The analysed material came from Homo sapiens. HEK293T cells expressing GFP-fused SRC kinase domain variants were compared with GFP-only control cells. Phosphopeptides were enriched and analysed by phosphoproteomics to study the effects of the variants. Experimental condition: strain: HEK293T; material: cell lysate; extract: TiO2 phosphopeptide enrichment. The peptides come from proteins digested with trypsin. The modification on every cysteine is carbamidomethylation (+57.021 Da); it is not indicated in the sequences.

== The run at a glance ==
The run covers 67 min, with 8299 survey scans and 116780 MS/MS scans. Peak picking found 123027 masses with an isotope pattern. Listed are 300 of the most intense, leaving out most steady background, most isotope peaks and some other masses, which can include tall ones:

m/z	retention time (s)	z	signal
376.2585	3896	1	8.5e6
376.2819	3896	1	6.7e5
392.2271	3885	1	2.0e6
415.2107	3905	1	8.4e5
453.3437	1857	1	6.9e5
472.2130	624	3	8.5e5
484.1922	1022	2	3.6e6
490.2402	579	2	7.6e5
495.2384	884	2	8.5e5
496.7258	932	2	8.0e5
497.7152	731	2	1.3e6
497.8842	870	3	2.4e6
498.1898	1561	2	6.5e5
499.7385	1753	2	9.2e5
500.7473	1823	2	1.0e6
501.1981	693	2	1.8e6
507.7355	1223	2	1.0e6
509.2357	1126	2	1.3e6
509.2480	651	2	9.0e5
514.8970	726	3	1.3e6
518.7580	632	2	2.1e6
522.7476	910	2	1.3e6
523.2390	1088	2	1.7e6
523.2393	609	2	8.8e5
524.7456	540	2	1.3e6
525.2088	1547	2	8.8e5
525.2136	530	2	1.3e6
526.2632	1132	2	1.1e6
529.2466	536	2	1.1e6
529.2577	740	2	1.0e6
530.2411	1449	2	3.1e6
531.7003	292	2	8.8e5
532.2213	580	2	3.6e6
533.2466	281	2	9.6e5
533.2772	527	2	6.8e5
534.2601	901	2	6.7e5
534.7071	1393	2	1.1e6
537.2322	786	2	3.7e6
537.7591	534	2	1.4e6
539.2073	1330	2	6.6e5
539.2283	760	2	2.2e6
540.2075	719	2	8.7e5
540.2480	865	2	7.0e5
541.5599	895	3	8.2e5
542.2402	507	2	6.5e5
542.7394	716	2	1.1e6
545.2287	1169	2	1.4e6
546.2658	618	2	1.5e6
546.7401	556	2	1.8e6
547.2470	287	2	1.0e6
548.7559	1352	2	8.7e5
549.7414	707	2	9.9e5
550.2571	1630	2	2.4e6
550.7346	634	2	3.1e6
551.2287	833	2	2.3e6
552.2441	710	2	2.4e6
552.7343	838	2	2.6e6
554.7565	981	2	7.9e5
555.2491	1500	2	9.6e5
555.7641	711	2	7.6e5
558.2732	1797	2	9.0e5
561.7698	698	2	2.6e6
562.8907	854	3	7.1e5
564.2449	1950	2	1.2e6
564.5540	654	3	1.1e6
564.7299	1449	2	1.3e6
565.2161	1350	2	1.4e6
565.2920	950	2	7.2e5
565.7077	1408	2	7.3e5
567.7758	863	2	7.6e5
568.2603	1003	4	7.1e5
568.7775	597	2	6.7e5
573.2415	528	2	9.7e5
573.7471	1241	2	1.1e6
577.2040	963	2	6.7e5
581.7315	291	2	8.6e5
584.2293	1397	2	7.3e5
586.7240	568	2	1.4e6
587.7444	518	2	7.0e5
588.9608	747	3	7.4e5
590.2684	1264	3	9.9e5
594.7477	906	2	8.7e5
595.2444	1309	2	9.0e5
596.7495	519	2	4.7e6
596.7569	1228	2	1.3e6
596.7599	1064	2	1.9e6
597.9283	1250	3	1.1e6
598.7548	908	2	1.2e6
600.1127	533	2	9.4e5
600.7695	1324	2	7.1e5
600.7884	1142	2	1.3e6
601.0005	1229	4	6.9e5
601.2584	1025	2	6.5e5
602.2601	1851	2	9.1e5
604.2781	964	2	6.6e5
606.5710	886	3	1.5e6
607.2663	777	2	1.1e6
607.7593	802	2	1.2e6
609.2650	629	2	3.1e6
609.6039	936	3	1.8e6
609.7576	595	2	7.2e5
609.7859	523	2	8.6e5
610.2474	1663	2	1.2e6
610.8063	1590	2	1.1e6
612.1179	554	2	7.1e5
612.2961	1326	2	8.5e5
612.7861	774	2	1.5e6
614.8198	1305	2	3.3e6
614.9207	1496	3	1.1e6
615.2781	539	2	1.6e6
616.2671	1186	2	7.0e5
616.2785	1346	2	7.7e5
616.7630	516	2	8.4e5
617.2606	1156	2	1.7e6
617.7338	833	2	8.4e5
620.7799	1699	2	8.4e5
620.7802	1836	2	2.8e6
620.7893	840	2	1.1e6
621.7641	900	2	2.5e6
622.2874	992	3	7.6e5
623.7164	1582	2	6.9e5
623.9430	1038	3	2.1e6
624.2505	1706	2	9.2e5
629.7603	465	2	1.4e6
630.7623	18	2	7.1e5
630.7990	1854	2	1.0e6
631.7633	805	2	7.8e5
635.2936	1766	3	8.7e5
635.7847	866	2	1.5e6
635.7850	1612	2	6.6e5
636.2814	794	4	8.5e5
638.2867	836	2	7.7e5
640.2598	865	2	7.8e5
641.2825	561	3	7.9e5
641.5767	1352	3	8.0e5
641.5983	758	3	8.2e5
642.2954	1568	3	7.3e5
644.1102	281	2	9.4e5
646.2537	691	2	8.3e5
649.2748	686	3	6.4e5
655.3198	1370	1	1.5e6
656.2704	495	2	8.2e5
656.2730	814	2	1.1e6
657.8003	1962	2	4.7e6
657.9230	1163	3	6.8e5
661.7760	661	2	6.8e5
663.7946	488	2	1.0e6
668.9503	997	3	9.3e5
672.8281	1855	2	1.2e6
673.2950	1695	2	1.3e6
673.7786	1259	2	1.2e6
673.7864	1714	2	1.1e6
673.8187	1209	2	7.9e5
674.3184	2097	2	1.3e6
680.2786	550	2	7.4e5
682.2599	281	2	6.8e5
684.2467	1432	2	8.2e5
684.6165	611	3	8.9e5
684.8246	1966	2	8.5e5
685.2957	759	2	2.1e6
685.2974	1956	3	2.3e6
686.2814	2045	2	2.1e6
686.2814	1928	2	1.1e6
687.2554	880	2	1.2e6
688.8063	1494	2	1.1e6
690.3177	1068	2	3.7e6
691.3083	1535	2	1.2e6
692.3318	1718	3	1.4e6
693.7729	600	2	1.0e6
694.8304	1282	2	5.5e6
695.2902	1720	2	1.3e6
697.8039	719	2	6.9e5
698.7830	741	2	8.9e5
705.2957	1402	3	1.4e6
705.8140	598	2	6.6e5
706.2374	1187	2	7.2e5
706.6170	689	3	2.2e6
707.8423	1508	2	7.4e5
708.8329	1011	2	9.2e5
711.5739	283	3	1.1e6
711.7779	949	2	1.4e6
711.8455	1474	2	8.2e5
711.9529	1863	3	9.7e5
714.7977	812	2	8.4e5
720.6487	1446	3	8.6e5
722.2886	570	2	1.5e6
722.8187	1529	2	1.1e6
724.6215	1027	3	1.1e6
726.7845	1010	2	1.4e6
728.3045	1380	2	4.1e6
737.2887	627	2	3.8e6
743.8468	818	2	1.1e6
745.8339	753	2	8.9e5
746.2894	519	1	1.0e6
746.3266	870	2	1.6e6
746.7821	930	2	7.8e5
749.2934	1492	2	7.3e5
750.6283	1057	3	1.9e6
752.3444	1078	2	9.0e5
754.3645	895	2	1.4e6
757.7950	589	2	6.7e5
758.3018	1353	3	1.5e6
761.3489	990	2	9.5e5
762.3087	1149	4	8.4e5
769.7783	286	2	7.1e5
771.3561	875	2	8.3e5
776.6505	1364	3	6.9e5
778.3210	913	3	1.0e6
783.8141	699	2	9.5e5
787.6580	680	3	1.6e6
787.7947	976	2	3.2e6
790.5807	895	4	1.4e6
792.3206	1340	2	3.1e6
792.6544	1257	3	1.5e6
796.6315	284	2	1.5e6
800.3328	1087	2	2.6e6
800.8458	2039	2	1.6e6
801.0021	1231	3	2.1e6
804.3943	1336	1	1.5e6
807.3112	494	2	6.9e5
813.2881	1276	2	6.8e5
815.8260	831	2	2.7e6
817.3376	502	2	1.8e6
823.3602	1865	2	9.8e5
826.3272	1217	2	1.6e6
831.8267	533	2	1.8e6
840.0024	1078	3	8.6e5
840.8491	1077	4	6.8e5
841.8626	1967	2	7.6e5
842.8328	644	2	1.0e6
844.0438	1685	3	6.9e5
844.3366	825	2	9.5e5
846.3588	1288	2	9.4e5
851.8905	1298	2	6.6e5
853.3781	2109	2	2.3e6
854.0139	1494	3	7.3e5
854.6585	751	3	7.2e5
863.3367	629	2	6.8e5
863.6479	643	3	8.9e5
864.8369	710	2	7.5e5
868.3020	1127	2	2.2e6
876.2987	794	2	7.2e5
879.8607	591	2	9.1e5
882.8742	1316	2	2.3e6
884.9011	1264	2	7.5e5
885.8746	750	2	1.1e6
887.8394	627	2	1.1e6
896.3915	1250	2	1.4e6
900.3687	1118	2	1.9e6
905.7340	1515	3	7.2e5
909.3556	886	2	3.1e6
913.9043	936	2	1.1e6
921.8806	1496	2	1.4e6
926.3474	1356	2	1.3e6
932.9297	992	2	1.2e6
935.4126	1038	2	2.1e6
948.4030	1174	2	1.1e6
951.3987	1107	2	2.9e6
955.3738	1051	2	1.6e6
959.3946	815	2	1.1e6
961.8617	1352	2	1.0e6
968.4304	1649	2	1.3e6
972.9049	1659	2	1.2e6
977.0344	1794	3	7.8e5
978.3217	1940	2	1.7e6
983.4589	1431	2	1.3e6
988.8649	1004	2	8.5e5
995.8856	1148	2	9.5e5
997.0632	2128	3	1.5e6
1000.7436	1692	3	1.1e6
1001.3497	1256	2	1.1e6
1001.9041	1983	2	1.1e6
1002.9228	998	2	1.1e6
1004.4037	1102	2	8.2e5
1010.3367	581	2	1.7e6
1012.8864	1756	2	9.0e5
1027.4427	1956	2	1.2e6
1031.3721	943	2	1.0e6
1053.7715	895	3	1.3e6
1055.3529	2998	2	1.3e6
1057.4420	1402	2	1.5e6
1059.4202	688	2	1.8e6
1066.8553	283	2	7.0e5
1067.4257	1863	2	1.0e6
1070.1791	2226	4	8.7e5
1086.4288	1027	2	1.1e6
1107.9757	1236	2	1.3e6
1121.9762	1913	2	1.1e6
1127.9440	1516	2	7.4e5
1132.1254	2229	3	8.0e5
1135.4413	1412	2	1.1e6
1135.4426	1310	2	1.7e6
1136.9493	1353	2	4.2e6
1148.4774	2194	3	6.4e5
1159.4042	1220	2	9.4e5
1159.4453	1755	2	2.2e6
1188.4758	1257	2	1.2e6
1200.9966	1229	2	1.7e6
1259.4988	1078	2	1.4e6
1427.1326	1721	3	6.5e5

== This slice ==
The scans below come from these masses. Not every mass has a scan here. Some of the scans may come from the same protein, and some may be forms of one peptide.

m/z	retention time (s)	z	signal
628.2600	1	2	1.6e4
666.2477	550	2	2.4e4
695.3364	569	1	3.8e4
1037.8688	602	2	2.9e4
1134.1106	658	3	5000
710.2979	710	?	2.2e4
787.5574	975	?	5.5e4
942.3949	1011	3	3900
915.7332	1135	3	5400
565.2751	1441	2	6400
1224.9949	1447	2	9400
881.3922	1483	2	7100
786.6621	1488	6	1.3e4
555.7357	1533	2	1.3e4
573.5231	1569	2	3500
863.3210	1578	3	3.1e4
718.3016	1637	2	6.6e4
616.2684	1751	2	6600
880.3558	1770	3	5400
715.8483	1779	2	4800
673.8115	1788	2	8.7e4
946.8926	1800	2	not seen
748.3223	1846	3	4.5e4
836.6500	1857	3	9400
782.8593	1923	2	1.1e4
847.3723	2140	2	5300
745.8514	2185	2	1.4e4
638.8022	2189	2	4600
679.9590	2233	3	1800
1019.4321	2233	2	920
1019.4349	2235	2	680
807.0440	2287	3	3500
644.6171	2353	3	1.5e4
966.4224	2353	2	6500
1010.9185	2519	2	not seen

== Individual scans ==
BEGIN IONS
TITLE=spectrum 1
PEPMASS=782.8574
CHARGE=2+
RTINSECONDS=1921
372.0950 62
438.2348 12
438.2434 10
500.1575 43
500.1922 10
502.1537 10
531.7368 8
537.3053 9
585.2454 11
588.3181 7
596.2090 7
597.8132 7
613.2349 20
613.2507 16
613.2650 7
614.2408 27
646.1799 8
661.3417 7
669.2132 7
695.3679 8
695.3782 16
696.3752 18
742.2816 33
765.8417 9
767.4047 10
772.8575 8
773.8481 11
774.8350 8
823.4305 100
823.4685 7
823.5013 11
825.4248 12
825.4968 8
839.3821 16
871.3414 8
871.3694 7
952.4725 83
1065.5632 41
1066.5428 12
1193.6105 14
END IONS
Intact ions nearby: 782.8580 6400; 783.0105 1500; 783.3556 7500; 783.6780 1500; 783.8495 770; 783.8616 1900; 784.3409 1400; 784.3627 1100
ID: Y[+79.9663]QQLEGAGTVFGSK
Est. probability: 99%
Protein: Myb/SANT-like DNA-binding domain-containing protein 2 (MSANTD2, Q6P1R3)
Ion assignments: 372.0950: b2, 438.2348: y4, 500.1575: b3, 537.3053: y5, 585.2454: a4, 596.2090: b4-NH3, 613.2349: b4, 661.3417: y13++, 695.3679: y7, 742.2816: b5, 773.8481: precursor-H2O++, 823.4305: y9, 952.4725: y10, 1065.5632: y11, 1193.6105: y12

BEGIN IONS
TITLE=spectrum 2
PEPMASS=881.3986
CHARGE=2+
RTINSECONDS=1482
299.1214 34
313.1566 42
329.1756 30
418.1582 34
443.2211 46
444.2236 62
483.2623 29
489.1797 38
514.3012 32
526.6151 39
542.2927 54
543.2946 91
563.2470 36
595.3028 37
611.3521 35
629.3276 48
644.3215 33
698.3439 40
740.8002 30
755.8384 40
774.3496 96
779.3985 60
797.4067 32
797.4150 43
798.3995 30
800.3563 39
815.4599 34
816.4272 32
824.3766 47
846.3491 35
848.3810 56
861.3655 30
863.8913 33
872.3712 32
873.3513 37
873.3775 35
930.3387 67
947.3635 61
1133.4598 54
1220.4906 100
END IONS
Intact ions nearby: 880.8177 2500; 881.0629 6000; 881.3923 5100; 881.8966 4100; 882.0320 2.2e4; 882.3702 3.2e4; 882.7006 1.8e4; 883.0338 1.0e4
ID: SQLNVSSVSEQNAY[+79.9663]R
Est. probability: 90%
Protein: Nucleic acid dioxygenase ALKBH1 (ALKBH1, Q13686)
Ion assignments: 329.1756: b3, 443.2211: b4, 489.1797: y3, 542.2927: b5, 629.3276: b6, 698.3439: b7-H2O, 797.4150: b8-H2O, 798.3995: b8-NH3, 872.3712: precursor-H2O++, 930.3387: y7-NH3, 947.3635: y7, 1133.4598: y9, 1220.4906: y10

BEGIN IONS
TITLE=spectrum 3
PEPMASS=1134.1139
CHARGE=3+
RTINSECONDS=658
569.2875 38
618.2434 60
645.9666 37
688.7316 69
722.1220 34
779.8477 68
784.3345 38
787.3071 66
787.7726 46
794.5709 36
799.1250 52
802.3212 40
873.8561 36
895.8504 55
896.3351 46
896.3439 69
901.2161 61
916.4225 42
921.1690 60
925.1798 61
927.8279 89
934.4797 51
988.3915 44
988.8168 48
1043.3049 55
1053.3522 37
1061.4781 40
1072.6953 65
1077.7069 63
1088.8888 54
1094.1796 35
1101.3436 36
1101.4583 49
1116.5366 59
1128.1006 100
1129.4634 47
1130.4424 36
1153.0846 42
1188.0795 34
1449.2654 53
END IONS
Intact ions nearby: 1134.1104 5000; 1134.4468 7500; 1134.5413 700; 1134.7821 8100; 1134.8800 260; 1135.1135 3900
ID: unidentified

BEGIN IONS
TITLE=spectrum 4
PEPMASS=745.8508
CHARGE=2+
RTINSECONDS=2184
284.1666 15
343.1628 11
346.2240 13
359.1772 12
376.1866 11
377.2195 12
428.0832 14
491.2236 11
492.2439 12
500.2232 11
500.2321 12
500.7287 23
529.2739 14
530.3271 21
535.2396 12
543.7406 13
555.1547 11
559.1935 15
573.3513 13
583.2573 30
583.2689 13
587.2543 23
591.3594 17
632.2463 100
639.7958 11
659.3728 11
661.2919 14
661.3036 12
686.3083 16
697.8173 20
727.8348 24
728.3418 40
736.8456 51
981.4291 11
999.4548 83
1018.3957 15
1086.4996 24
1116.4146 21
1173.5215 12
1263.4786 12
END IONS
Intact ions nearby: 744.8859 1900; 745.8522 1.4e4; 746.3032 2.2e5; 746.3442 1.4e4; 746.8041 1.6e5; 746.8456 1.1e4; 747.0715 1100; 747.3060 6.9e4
ID: LGFSSPY[+79.9663]EGVLNK
Est. probability: 99%
Protein: Unconventional myosin-IXb (MYO9B, Q13459)
Ion assignments: 491.2236: y8-H2O++, 492.2439: b5, 500.2321: y8++, 530.3271: y5, 535.2396: y9-NH3++, 543.7406: y9++, 587.2543: y10++, 659.3728: y6, 736.8456: precursor-H2O++, 981.4291: y8-H2O, 999.4548: y8, 1018.3957: b9, 1086.4996: y9, 1173.5215: y10

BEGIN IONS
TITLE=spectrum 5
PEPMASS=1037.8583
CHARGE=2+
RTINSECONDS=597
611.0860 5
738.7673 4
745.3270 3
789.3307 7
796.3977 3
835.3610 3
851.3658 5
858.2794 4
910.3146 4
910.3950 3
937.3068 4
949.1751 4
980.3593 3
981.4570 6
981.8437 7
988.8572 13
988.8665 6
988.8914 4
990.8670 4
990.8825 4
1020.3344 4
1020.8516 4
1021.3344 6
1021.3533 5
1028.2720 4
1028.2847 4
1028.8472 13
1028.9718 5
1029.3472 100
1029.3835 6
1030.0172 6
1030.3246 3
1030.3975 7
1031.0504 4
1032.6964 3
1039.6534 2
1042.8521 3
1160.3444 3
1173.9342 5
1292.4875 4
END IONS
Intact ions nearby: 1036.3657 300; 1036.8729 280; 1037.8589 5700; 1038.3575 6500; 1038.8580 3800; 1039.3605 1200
ID: QNGSNDS[+79.9663]DRY[+79.9663]SDNEEGK
Est. probability: 40%
Competing matches: QNGSNDS[+79.9663]DRYS[+79.9663]DNEEGK (15%); something unlisted (45%)
These differ only in where the modification sits.
Protein: Lamina-associated polypeptide 2, isoform alpha (TMPO, P42166), if the peptide is right
Ion assignments (top candidate): 738.7673: y12-H3PO4++, 988.8665: precursor-H3PO4++, 1021.3533: y8, 1028.8472: precursor-H2O++, 1029.3472: precursor-NH3++, 1292.4875: y10

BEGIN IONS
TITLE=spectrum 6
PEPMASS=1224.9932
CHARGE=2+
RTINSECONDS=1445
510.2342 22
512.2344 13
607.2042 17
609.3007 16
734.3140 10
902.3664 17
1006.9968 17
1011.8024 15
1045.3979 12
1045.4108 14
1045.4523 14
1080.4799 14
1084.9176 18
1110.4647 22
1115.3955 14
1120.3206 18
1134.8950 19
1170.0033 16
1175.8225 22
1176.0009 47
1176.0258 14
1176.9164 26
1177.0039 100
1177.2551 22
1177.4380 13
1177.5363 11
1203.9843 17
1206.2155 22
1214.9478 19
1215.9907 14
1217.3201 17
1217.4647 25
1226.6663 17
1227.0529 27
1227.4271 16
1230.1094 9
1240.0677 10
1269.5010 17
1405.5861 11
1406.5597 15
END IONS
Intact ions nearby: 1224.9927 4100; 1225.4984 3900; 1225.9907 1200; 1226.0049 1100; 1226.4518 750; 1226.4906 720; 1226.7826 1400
ID: not identified

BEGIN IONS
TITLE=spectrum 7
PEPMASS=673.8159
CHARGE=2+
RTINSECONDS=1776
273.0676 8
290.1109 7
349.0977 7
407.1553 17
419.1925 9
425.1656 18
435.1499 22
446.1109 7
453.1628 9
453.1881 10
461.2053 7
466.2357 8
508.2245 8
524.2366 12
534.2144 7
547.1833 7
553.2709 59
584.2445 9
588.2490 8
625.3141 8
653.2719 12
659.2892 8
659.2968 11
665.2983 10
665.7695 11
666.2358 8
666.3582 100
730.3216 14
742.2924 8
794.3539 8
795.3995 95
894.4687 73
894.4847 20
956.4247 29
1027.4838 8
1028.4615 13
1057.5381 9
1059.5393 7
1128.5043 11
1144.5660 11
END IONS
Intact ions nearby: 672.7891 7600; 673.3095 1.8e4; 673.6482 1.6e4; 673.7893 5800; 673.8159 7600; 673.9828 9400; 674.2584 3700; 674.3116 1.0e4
ID: SDSYVELSQYR
Est. probability: 99%
Protein: Nuclear cap-binding protein subunit 2 (NCBP2, P52298)
Ion assignments: 425.1656: a4, 435.1499: b4-H2O, 453.1628: b4, 466.2357: y3, 534.2144: b5-H2O, 553.2709: y4, 665.2983: precursor-NH3++, 666.3582: y5, 794.3539: b7, 795.3995: y6, 894.4687: y7, 1057.5381: y8, 1144.5660: y9

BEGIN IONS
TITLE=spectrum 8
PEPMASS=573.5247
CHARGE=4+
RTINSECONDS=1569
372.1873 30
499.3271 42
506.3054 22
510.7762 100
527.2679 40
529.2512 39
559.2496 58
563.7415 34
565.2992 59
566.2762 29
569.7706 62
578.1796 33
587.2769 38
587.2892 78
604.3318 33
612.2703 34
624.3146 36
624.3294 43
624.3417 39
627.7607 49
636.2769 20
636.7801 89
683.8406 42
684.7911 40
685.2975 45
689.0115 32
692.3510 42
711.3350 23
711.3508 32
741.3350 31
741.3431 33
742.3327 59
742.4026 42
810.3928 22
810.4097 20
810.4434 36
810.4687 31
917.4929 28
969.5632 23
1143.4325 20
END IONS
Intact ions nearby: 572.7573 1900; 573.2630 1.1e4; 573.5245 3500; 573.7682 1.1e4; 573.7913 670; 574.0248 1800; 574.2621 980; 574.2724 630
ID: KSES[+79.9663]PFRETEPLVSPHQDK
Est. probability: 70%
Competing matches: KS[+79.9663]ESPFRETEPLVSPHQDK (15%); something unlisted (15%)
These differ only in where the modification sits.
Protein: Histone-lysine N-methyltransferase SETD2 (SETD2, Q9BYW2)
Ion assignments (top candidate): 372.1873: y3-H2O, 510.7762: y9++, 587.2769: b10-H3PO4++, 624.3146: y5, 627.7607: b10-NH3++, 636.2769: b10++, 684.7911: b11++, 685.2975: b11++ M+1, 692.3510: b12-H3PO4++, 711.3350: y6, 741.3350: b12++, 810.4097: y7

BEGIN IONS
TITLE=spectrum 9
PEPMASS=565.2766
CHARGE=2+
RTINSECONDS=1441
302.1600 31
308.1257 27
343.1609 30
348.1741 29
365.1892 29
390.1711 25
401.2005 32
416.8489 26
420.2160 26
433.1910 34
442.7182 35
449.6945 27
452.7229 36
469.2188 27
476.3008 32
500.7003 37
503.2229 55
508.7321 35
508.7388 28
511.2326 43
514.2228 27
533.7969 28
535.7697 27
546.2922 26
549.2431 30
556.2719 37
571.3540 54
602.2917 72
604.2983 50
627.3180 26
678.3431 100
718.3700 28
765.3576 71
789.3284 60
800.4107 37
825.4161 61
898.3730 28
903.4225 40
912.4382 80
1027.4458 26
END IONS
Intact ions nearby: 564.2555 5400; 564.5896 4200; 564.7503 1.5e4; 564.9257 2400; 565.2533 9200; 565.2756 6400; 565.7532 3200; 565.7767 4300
ID: LNHYVLY[+79.9663]K
Est. probability: 99%
Protein: 26S proteasome non-ATPase regulatory subunit 3 (PSMD3, O43242)
Ion assignments: 365.1892: b3, 503.2229: y3, 508.7321: y7++, 511.2326: b4-NH3, 556.2719: precursor-H2O++, 602.2917: y4, 627.3180: b5, 765.3576: y5

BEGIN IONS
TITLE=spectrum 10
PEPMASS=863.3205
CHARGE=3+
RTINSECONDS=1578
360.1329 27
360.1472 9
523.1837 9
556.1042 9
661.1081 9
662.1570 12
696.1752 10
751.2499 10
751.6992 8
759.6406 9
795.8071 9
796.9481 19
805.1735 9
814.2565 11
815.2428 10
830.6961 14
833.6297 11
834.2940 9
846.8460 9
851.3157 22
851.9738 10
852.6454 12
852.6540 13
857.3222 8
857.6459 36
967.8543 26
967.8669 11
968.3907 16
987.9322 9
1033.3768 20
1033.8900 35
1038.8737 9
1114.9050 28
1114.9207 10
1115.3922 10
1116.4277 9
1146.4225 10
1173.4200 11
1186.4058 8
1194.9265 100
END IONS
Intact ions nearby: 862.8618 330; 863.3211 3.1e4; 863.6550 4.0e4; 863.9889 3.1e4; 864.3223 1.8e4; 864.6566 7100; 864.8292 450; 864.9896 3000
ID: AQCYMDTEQY[+79.9663]EEAVRDY[+79.9663]EK
Est. probability: 60%
Competing matches: something unlisted (40%)
Protein: DnaJ homolog subfamily C member 7 (DNAJC7, Q99615), if the peptide is right
Ion assignments: 360.1329: b3, 751.2499: b6-H2O, 796.9481: y17+++, 851.3157: y12-NH3++, 857.3222: precursor-H2O+++, 857.6459: precursor-NH3+++, 967.8543: y14++, 1033.3768: y15++, 1114.9050: y16++, 1186.4058: y17-NH3++, 1194.9265: y17++

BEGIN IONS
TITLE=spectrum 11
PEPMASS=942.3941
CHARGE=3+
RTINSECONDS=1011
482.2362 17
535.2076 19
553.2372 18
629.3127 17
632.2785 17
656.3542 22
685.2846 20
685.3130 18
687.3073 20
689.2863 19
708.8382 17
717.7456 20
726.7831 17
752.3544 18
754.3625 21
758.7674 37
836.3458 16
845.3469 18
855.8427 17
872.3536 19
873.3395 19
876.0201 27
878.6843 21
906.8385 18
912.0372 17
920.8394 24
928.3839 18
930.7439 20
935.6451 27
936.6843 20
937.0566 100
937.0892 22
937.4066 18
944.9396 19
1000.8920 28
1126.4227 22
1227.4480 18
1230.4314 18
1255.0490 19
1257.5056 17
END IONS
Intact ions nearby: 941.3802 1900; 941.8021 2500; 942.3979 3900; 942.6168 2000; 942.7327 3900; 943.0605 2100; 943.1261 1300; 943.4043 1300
ID: GQQQQQQQQGAVGHGY[+79.9663]Y[+79.9663]MAGGTSQK
Est. probability: 20%
Competing matches: GQQQQQQQQGAVGHGYY[+79.9663]MAGGTS[+79.9663]QK (10%); GQQQQQQQQGAVGHGY[+79.9663]YMAGGTS[+79.9663]QK (10%); GQQQQQQQQGAVGHGYY[+79.9663]MAGGT[+79.9663]SQK (5%); something unlisted (55%)
These differ only in where the modification sits.
Protein: Angiomotin-like protein 1 (AMOTL1, Q8IY63), if the peptide is right
Ion assignments (top candidate): 553.2372: b5-NH3, 752.3544: b14++, 758.7674: y13++, 937.4066: b8-NH3

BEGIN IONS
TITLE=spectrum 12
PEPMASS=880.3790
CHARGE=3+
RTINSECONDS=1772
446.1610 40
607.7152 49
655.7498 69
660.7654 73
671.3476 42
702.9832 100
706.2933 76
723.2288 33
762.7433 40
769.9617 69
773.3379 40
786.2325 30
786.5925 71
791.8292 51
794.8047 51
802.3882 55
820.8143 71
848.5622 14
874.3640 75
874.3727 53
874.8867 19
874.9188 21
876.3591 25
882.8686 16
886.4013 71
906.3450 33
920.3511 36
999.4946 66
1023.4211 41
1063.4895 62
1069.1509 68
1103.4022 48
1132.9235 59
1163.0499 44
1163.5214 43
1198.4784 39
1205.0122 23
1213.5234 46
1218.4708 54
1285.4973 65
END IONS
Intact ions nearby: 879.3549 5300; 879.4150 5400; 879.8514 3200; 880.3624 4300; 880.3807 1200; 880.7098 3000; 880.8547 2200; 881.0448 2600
ID: NTDY[+79.9663]TELHQQNTDLIY[+79.9663]QTGPK
Est. probability: 65%
Competing matches: NTDY[+79.9663]TELHQQNTDLIYQT[+79.9663]GPK (15%); NTDYT[+79.9663]ELHQQNTDLIY[+79.9663]QTGPK (5%); something unlisted (15%)
These differ only in where the modification sits.
Protein: Golgin subfamily A member 5 (GOLGA5, Q8TBA6)
Ion assignments (top candidate): 655.7498: b10++, 773.3379: y6, 786.2325: b6-H2O, 820.8143: b13++, 874.3727: precursor-H2O+++, 886.4013: y7, 999.4946: y8, 1198.4784: b19++

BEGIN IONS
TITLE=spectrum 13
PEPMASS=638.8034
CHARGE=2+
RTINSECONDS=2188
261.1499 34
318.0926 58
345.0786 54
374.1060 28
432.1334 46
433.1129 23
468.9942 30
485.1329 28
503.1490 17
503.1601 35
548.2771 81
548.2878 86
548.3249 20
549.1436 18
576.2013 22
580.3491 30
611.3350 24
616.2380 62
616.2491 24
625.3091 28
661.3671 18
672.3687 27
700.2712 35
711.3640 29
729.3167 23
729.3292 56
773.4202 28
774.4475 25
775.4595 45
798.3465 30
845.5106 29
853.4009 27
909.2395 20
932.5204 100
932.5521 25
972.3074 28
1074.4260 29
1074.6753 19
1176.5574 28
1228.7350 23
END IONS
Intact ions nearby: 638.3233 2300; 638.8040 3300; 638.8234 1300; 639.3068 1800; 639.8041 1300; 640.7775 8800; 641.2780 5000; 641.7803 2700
ID: TY[+79.9663]SALIWTNK
Est. probability: 90%
Protein: tRNA pseudouridine synthase Pus10 (PUS10, Q3MIT2)
Ion assignments: 345.0786: b2, 503.1490: b4, 548.2878: y4, 616.2380: b5, 661.3671: y5, 729.3167: b6, 774.4475: y6, 932.5204: y8

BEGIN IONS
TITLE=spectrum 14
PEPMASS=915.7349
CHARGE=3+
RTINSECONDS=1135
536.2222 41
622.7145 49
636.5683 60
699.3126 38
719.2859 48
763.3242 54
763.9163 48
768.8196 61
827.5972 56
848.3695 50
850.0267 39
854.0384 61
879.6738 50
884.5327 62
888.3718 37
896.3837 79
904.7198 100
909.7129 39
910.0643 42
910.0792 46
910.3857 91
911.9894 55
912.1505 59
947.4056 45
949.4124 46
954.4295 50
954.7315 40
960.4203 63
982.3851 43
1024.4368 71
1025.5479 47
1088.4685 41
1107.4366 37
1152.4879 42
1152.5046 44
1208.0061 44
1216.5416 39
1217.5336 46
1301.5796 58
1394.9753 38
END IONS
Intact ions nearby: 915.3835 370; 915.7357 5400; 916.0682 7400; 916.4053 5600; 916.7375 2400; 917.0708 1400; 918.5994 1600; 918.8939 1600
ID: GQQQQQQQQGAVGHGY[+79.9663]YMAGGTSQK
Est. probability: 50%
Competing matches: GQQQQQQQQGAVGHGYY[+79.9663]MAGGTSQK (40%)
These differ only in where the modification sits.
Protein: Angiomotin-like protein 1 (AMOTL1, Q8IY63)
Ion assignments (top candidate): 854.0384: y23+++, 896.3837: y17++, 909.7129: precursor-H2O+++, 910.0643: precursor-NH3+++, 954.4295: b8, 960.4203: y18++, 1024.4368: y19++, 1088.4685: y20++, 1152.5046: y21++, 1208.0061: y22-NH3++, 1216.5416: y22++

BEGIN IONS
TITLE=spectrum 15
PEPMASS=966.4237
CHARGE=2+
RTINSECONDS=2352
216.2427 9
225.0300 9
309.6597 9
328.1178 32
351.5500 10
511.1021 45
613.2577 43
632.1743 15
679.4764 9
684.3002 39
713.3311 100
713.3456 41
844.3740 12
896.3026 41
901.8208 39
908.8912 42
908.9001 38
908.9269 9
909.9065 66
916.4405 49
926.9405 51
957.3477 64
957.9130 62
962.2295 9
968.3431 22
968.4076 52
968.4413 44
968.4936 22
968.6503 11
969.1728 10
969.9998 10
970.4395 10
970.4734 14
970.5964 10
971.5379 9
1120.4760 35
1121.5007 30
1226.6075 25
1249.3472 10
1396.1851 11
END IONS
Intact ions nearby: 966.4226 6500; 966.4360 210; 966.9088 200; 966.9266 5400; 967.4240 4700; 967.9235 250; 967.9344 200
ID: DRDPEAQFEMPY[+79.9663]VVR
Est. probability: 90%
Protein: Protein arginine N-methyltransferase 5 (PRMT5, O14744)
Ion assignments: 613.2577: b5, 684.3002: b6, 713.3311: y5, 844.3740: y6, 908.9001: y14++, 957.9130: precursor-NH3++, 1120.4760: y8

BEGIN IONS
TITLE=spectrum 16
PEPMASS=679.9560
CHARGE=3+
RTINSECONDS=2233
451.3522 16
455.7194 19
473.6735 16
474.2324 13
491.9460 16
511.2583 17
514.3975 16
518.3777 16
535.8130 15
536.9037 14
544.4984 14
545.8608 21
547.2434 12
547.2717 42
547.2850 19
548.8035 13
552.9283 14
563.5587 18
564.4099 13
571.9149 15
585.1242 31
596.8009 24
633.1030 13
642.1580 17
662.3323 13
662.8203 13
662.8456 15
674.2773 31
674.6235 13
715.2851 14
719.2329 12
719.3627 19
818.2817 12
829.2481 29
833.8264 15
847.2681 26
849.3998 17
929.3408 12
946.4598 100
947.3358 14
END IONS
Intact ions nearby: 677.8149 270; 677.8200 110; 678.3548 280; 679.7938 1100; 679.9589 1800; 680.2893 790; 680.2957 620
ID: QDY[+79.9663]DLMVFPESDSQKR
Est. probability: 90%
Protein: Phosphatidylinositol 4-phosphate 3-kinase C2 domain-containing subunit alpha (PIK3C2A, O00443)
Ion assignments: 547.2717: y9++, 585.1242: b4-NH3, 596.8009: y10++, 662.3323: y11++, 674.2773: precursor-NH3+++, 829.2481: b6-NH3, 849.3998: y7, 946.4598: y8

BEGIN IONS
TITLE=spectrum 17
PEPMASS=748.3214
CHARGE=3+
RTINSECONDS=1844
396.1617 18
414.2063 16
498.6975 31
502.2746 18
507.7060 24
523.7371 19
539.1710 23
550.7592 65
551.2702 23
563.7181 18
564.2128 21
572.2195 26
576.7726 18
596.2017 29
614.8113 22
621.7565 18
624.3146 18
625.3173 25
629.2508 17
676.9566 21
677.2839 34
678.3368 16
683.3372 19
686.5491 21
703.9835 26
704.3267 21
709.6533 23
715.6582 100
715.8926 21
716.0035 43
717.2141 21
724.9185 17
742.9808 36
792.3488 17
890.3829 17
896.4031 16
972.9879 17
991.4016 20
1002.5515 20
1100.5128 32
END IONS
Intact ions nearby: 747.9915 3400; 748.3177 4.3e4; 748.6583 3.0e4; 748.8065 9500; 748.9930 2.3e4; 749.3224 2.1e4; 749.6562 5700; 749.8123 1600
ID: SES[+79.9663]PFRETEPLVS[+79.9663]PHQDK
Est. probability: 55%
Competing matches: S[+79.9663]ESPFRETEPLVS[+79.9663]PHQDK (30%); something unlisted (15%)
These differ only in where the modification sits.
Protein: Histone-lysine N-methyltransferase SETD2 (SETD2, Q9BYW2)
Ion assignments (top candidate): 396.1617: y6++, 498.6975: b8-H2O++, 507.7060: b8++, 550.7592: y9++, 563.7181: b9-NH3++, 572.2195: b9++, 624.3146: y5, 677.2839: b11++, 715.6582: precursor-H3PO4+++, 890.3829: y7, 991.4016: b16++, 1002.5515: y9-H3PO4, 1100.5128: y9

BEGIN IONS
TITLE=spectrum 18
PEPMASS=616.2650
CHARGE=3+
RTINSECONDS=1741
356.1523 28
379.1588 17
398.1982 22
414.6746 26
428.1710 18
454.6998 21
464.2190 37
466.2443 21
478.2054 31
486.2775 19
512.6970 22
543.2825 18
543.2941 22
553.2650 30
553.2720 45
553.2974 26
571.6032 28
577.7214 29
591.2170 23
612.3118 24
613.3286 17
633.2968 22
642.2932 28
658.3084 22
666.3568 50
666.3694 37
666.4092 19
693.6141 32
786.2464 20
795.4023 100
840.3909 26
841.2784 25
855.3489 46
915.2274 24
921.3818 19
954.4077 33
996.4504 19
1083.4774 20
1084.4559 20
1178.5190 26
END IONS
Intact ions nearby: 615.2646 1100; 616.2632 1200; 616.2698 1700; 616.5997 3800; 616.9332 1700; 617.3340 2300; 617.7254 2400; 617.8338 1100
Against scan 7, the neutral mass is about 500.16 Da heavier. Recurring here: scan 7's y3, y4, y5 and y6.
ID: ALRSDS[+79.9663]Y[+79.9663]VELSQYR
Est. probability: 75%
Competing matches: ALRS[+79.9663]DSY[+79.9663]VELSQYR (20%); ALRS[+79.9663]DS[+79.9663]YVELSQYR (5%)
These differ only in where the modification sits.
Protein: Nuclear cap-binding protein subunit 2 (NCBP2, P52298)
Ion assignments (top candidate): 379.1588: int. SQY, 398.1982: y6++, 428.1710: b7-H3PO4++, 466.2443: y3, 543.2941: b5, 553.2720: y4, 591.2170: b9++, 612.3118: b6-H3PO4, 642.2932: b11-H3PO4++, 666.3568: y5, 795.4023: y6, 855.3489: b7-H3PO4, 954.4077: b8-H3PO4

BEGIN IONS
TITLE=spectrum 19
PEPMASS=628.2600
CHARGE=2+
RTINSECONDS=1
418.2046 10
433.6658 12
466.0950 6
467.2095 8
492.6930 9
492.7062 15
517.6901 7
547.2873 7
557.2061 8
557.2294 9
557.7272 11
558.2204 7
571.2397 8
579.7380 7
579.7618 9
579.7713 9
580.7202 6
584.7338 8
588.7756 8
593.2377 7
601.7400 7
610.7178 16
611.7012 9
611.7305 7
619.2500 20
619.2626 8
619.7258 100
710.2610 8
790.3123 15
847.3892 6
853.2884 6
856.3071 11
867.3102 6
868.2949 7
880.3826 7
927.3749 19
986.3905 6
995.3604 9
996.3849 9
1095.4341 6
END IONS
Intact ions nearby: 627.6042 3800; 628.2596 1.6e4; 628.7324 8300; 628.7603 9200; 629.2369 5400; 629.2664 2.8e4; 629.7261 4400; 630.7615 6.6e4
ID: AAEGHY[+79.9663]ASQNK
Est. probability: 99%
Protein: Angiomotin-like protein 1 (AMOTL1, Q8IY63)
Ion assignments: 492.7062: y8++, 547.2873: y5, 557.2294: y9++, 557.7272: y9++ M+1, 619.2500: precursor-H2O++, 790.3123: y6, 867.3102: b8, 927.3749: y7, 995.3604: b9, 1095.4341: y9-H2O

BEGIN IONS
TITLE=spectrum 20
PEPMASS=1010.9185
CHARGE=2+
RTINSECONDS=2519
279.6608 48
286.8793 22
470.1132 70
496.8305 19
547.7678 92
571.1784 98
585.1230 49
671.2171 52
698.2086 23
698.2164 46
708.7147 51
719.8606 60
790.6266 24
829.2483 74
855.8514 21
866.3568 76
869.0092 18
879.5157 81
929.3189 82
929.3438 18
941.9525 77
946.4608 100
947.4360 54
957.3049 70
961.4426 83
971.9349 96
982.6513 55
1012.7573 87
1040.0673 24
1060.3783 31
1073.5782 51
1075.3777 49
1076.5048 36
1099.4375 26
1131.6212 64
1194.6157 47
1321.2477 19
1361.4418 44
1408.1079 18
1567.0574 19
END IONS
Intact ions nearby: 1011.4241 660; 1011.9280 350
ID: [-17.0265]-QDY[+79.9663]DLMVFPESDSQKR
Est. probability: 90%
Protein: Phosphatidylinositol 4-phosphate 3-kinase C2 domain-containing subunit alpha (PIK3C2A, O00443)
Ion assignments: 585.1230: b4, 698.2086: b5, 829.2483: b6, 946.4608: y8, 1075.3777: b8, 1076.5048: y9-NH3

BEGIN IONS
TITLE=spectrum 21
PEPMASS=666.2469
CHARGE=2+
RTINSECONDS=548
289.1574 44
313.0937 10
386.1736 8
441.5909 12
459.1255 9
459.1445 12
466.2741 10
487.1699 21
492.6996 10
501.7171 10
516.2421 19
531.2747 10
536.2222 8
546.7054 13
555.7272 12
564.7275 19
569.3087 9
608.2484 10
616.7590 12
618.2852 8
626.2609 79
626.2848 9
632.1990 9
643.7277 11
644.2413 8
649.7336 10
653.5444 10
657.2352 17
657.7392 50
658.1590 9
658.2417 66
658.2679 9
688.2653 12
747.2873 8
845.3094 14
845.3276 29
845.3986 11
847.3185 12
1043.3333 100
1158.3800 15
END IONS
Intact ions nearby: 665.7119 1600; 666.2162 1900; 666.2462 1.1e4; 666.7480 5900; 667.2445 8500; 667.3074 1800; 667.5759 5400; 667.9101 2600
ID: Y[+79.9663]SRPYT[+79.9663]DNR
Est. probability: 40%
Competing matches: Y[+79.9663]SRPY[+79.9663]TDNR (35%); something unlisted (25%)
These differ only in where the modification sits.
Protein: Histone-lysine N-methyltransferase SETD2 (SETD2, Q9BYW2), if the peptide is right
Ion assignments (top candidate): 289.1574: y2, 386.1736: y3-H2O, 487.1699: b3, 492.6996: y7-NH3++, 536.2222: y8-NH3++, 657.2352: precursor-H2O++, 657.7392: precursor-NH3++, 658.2417: precursor-NH3++ M+1, 747.2873: b5, 845.3276: y6, 1043.3333: b7

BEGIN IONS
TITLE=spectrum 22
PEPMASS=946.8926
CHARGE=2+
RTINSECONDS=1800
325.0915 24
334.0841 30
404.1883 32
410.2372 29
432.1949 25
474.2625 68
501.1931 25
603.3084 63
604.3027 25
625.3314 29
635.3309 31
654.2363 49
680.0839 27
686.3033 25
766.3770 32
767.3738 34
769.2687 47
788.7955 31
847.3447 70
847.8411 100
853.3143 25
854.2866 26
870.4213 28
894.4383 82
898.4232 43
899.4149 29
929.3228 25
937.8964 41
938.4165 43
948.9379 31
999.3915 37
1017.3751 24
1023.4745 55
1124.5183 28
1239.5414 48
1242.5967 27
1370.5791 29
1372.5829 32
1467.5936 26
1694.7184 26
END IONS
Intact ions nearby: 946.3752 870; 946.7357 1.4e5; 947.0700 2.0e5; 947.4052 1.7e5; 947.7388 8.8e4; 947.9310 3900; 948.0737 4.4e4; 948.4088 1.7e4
ID: AQCYMDTEQYEEAVR
Est. probability: 99%
Protein: DnaJ homolog subfamily C member 7 (DNAJC7, Q99615)
Ion assignments: 474.2625: y4, 603.3084: y5, 654.2363: b5, 766.3770: y6, 769.2687: b6, 847.3447: y13++, 847.8411: y13++ M+1, 894.4383: y7, 937.8964: precursor-H2O++, 1023.4745: y8, 1124.5183: y9, 1239.5414: y10, 1370.5791: y11

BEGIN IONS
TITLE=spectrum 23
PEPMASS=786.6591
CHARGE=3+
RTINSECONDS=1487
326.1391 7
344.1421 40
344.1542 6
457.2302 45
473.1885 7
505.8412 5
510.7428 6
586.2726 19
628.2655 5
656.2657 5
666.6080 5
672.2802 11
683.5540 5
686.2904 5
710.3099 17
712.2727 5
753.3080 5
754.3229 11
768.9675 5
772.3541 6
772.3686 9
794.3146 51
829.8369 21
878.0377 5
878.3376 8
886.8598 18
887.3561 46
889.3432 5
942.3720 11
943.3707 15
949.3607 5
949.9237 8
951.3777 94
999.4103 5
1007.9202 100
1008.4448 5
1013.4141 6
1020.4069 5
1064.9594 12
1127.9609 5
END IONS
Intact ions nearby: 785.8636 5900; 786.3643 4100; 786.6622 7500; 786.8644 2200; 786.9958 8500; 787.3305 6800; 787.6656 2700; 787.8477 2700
ID: DDIIENAPTTHTEEY[+79.9663]SGEEK
Est. probability: 85%
Competing matches: something unlisted (15%)
Protein: Protein arginine N-methyltransferase 5 (PRMT5, O14744)
Ion assignments: 326.1391: b3-H2O, 344.1421: b3, 457.2302: b4, 586.2726: b5, 672.2802: y17+++, 754.3229: b7-NH3, 794.3146: y13++, 829.8369: y14++, 878.3376: y15-NH3++, 886.8598: y15++, 942.3720: y16-H2O++, 951.3777: y16++, 999.4103: y17-NH3++, 1007.9202: y17++

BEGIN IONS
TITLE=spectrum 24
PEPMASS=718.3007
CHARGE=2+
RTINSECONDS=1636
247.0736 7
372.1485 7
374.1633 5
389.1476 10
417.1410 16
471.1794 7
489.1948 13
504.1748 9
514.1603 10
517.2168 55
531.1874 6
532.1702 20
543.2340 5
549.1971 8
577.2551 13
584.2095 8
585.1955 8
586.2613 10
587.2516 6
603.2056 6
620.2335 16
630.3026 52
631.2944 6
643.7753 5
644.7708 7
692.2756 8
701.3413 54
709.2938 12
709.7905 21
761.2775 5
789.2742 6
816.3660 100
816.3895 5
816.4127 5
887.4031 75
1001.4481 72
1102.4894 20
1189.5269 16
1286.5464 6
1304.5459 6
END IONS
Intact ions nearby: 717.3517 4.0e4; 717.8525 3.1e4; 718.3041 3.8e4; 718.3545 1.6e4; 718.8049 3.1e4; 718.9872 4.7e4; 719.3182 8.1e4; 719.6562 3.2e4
ID: MDSTNADALY[+79.9663]VR
Est. probability: 99%
Protein: DnaJ homolog subfamily C member 7 (DNAJC7, Q99615)
Ion assignments: 247.0736: b2, 372.1485: int. NADA, 417.1410: b4-H2O, 517.2168: y3, 531.1874: b5-H2O, 532.1702: b5-NH3, 543.2340: y9-NH3++, 549.1971: b5, 586.2613: y10-H2O++, 603.2056: b6-NH3, 620.2335: b6, 630.3026: y4, 643.7753: y11-H2O++, 701.3413: y5, 709.2938: precursor-H2O++, 709.7905: precursor-NH3++, 789.2742: b8-NH3, 816.3660: y6, 887.4031: y7, 1001.4481: y8, 1102.4894: y9, 1189.5269: y10, 1286.5464: y11-H2O, 1304.5459: y11

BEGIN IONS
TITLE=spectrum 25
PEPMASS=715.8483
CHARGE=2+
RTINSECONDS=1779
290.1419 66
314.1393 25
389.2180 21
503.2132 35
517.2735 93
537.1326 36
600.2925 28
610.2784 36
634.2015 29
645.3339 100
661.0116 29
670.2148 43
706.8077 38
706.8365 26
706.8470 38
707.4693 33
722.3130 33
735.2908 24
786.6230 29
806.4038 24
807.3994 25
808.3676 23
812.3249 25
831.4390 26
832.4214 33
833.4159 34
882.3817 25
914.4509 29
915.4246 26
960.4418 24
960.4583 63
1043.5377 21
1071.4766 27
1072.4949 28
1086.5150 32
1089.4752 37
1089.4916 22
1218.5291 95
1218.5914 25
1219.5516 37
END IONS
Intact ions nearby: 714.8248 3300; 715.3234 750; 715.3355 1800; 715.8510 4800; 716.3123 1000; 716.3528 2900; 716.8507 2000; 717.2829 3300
ID: VIEEEWQQVDR
Est. probability: 99%
Protein: Lamina-associated polypeptide 2, isoform alpha (TMPO, P42166)
Ion assignments: 290.1419: y2, 389.2180: y3, 517.2735: y4, 600.2925: b5, 645.3339: y5, 706.8470: precursor-H2O++, 960.4583: y7, 1071.4766: y8-H2O, 1089.4916: y8, 1218.5291: y9

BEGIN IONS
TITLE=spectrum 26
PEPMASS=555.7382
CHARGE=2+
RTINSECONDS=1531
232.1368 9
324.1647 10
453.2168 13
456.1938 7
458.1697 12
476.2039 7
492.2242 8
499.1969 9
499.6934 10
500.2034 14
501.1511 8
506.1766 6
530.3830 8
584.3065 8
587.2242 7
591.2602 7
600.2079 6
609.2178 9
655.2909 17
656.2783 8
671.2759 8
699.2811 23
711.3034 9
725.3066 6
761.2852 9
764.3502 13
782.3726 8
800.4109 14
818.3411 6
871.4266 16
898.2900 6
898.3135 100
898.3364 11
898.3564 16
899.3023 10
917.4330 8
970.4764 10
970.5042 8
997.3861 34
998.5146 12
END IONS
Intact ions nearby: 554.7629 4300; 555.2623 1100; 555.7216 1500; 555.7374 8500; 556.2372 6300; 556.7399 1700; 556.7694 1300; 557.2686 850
ID: IVY[+79.9663]YMEGR
Est. probability: 99%
Protein: snRNA-activating protein complex subunit 4 (SNAPC4, Q5SXM2)
Ion assignments: 232.1368: y2, 456.1938: b3, 492.2242: y4, 499.1969: y7++, 655.2909: y5, 898.3135: y6, 997.3861: y7

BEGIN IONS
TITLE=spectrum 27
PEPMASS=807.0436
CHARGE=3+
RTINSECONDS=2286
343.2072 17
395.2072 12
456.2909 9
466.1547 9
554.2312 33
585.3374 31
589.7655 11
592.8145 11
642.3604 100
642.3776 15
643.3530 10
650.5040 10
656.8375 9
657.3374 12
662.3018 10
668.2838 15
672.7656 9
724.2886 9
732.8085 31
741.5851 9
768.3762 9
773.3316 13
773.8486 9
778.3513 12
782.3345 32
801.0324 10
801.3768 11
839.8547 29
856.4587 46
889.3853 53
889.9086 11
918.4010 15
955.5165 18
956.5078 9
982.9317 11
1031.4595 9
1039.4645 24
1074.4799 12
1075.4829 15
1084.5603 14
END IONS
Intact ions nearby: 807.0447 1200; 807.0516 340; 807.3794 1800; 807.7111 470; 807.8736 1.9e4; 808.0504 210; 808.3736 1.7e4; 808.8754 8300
ID: KHPDADSLY[+79.9663]VEEVDVGEIAPR
Est. probability: 98%
Protein: Aminoacyl tRNA synthase complex-interacting multifunctional protein 1 (AIMP1, Q12904)
Ion assignments: 343.2072: y3, 456.2909: y4, 554.2312: b9++, 585.3374: y5, 642.3604: y6, 656.8375: y12++, 657.3374: y12++ M+1, 668.2838: b11++, 724.2886: b12-NH3++, 732.8085: b12++, 773.3316: b13-H2O++, 778.3513: y13++, 782.3345: b13++, 801.0324: precursor-H2O+++, 801.3768: precursor-NH3+++, 839.8547: b14++, 856.4587: y8, 889.3853: b15++, 955.5165: y9, 1074.4799: b19++, 1084.5603: y10

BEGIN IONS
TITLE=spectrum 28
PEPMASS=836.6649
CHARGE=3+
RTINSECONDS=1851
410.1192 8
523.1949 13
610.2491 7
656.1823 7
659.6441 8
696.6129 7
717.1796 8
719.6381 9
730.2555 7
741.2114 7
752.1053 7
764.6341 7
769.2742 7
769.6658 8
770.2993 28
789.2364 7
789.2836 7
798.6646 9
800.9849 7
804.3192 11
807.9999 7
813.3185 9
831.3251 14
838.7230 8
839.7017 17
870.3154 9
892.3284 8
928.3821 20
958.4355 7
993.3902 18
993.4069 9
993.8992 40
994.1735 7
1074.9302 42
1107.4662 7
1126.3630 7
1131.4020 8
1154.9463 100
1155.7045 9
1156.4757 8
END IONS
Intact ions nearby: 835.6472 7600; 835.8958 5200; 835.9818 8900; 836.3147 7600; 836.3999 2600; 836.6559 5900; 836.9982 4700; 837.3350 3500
ID: AQCYMDTEQY[+79.9663]EEAVRDYEK
Est. probability: 65%
Competing matches: AQCYMDTEQYEEAVRDY[+79.9663]EK (20%)
These differ only in where the modification sits.
Protein: DnaJ homolog subfamily C member 7 (DNAJC7, Q99615)
Ion assignments (top candidate): 523.1949: b4, 769.2742: b6, 770.2993: y17+++, 870.3154: b7, 993.3902: y15++, 993.8992: y15++ M+1, 1074.9302: y16++, 1154.9463: y17++

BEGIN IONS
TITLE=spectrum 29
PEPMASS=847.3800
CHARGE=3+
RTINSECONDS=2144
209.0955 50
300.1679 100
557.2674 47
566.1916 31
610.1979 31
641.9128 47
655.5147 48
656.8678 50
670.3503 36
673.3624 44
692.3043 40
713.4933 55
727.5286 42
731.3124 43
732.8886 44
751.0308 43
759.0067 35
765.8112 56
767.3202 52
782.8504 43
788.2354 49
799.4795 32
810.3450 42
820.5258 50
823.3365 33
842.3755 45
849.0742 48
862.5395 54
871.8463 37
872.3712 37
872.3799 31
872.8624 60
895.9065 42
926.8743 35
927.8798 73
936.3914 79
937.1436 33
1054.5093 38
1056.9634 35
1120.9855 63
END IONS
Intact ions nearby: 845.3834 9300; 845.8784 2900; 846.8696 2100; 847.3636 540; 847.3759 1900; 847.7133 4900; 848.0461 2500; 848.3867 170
ID: IWEQIQPDLHTNDECVATY[+79.9663]K
Est. probability: 90%
Protein: Aminoacyl tRNA synthase complex-interacting multifunctional protein 1 (AIMP1, Q12904)
Ion assignments: 300.1679: b2, 557.2674: b4, 670.3503: b5, 765.8112: y12++, 871.8463: y14++, 926.8743: y15-H2O++

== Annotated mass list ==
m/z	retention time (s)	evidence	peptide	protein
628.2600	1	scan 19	AAEGHY[+79.9663]ASQNK	AMOTL1
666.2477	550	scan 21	Y[+79.9663]SRPYT[+79.9663]DNR (only a guess)	SETD2, if the peptide is right
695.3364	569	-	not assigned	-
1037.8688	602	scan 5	QNGSNDS[+79.9663]DRY[+79.9663]SDNEEGK (only a guess)	TMPO, if the peptide is right
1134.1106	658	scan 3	not assigned	-
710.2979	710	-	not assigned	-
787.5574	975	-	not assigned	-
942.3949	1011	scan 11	GQQQQQQQQGAVGHGY[+79.9663]Y[+79.9663]MAGGTSQK (only a guess)	AMOTL1, if the peptide is right
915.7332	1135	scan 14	GQQQQQQQQGAVGHGY[+79.9663]YMAGGTSQK (site uncertain)	AMOTL1
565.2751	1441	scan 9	LNHYVLY[+79.9663]K	PSMD3
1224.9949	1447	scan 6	not assigned	-
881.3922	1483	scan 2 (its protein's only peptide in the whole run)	SQLNVSSVSEQNAY[+79.9663]R	ALKBH1 (rests on one peptide)
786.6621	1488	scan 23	DDIIENAPTTHTEEY[+79.9663]SGEEK	PRMT5
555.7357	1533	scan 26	IVY[+79.9663]YMEGR	SNAPC4
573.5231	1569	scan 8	KSES[+79.9663]PFRETEPLVSPHQDK (site uncertain)	SETD2
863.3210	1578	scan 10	AQCYMDTEQY[+79.9663]EEAVRDY[+79.9663]EK (uncertain)	DNAJC7, if the peptide is right
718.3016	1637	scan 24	MDSTNADALY[+79.9663]VR	DNAJC7
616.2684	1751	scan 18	ALRSDS[+79.9663]Y[+79.9663]VELSQYR (site uncertain)	NCBP2
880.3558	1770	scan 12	NTDY[+79.9663]TELHQQNTDLIY[+79.9663]QTGPK (site uncertain)	GOLGA5
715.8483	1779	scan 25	VIEEEWQQVDR	TMPO
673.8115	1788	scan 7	SDSYVELSQYR	NCBP2
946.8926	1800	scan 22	AQCYMDTEQYEEAVR	DNAJC7
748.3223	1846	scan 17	SES[+79.9663]PFRETEPLVS[+79.9663]PHQDK (site uncertain)	SETD2
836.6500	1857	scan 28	AQCYMDTEQY[+79.9663]EEAVRDYEK (site uncertain)	DNAJC7
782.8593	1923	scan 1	Y[+79.9663]QQLEGAGTVFGSK	MSANTD2
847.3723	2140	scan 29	IWEQIQPDLHTNDECVATY[+79.9663]K	AIMP1
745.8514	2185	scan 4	LGFSSPY[+79.9663]EGVLNK	MYO9B
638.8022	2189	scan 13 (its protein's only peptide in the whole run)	TY[+79.9663]SALIWTNK	PUS10 (rests on one peptide)
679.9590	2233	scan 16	QDY[+79.9663]DLMVFPESDSQKR	PIK3C2A
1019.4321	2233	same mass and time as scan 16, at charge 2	QDY[+79.9663]DLMVFPESDSQKR	PIK3C2A
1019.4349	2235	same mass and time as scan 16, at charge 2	QDY[+79.9663]DLMVFPESDSQKR	PIK3C2A
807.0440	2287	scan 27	KHPDADSLY[+79.9663]VEEVDVGEIAPR	AIMP1
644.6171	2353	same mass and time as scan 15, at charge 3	DRDPEAQFEMPY[+79.9663]VVR	PRMT5
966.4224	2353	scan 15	DRDPEAQFEMPY[+79.9663]VVR	PRMT5
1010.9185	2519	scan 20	[-17.0265]-QDY[+79.9663]DLMVFPESDSQKR	PIK3C2A

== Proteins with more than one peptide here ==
- Scans 7 and 18: 2 peptides of Nuclear cap-binding protein subunit 2 (NCBP2, P52298). These scans cover residues 8-21 of its 156 residues.
- Scans 8 and 17: 2 peptides of Histone-lysine N-methyltransferase SETD2 (SETD2, Q9BYW2). These scans cover residues 741-759 of its 2564 residues. Scan 21 may belong here too.
- Scans 14 and 19: 2 peptides of Angiomotin-like protein 1 (AMOTL1, Q8IY63). These scans cover residues 203-227 and 541-551 of its 956 residues. Scan 11 may belong here too.
- Scans 15 and 23: 2 peptides of Protein arginine N-methyltransferase 5 (PRMT5, O14744). These scans cover residues 165-184 and 491-505 of its 637 residues.
- Scans 22, 24 and 28: 3 peptides of DnaJ homolog subfamily C member 7 (DNAJC7, Q99615). These scans cover residues 205-216 and 335-353 of its 494 residues. Scan 10 may belong here too.
- Scans 27 and 29: 2 peptides of Aminoacyl tRNA synthase complex-interacting multifunctional protein 1 (AIMP1, Q12904). These scans cover residues 167-187 and 270-289 of its 312 residues.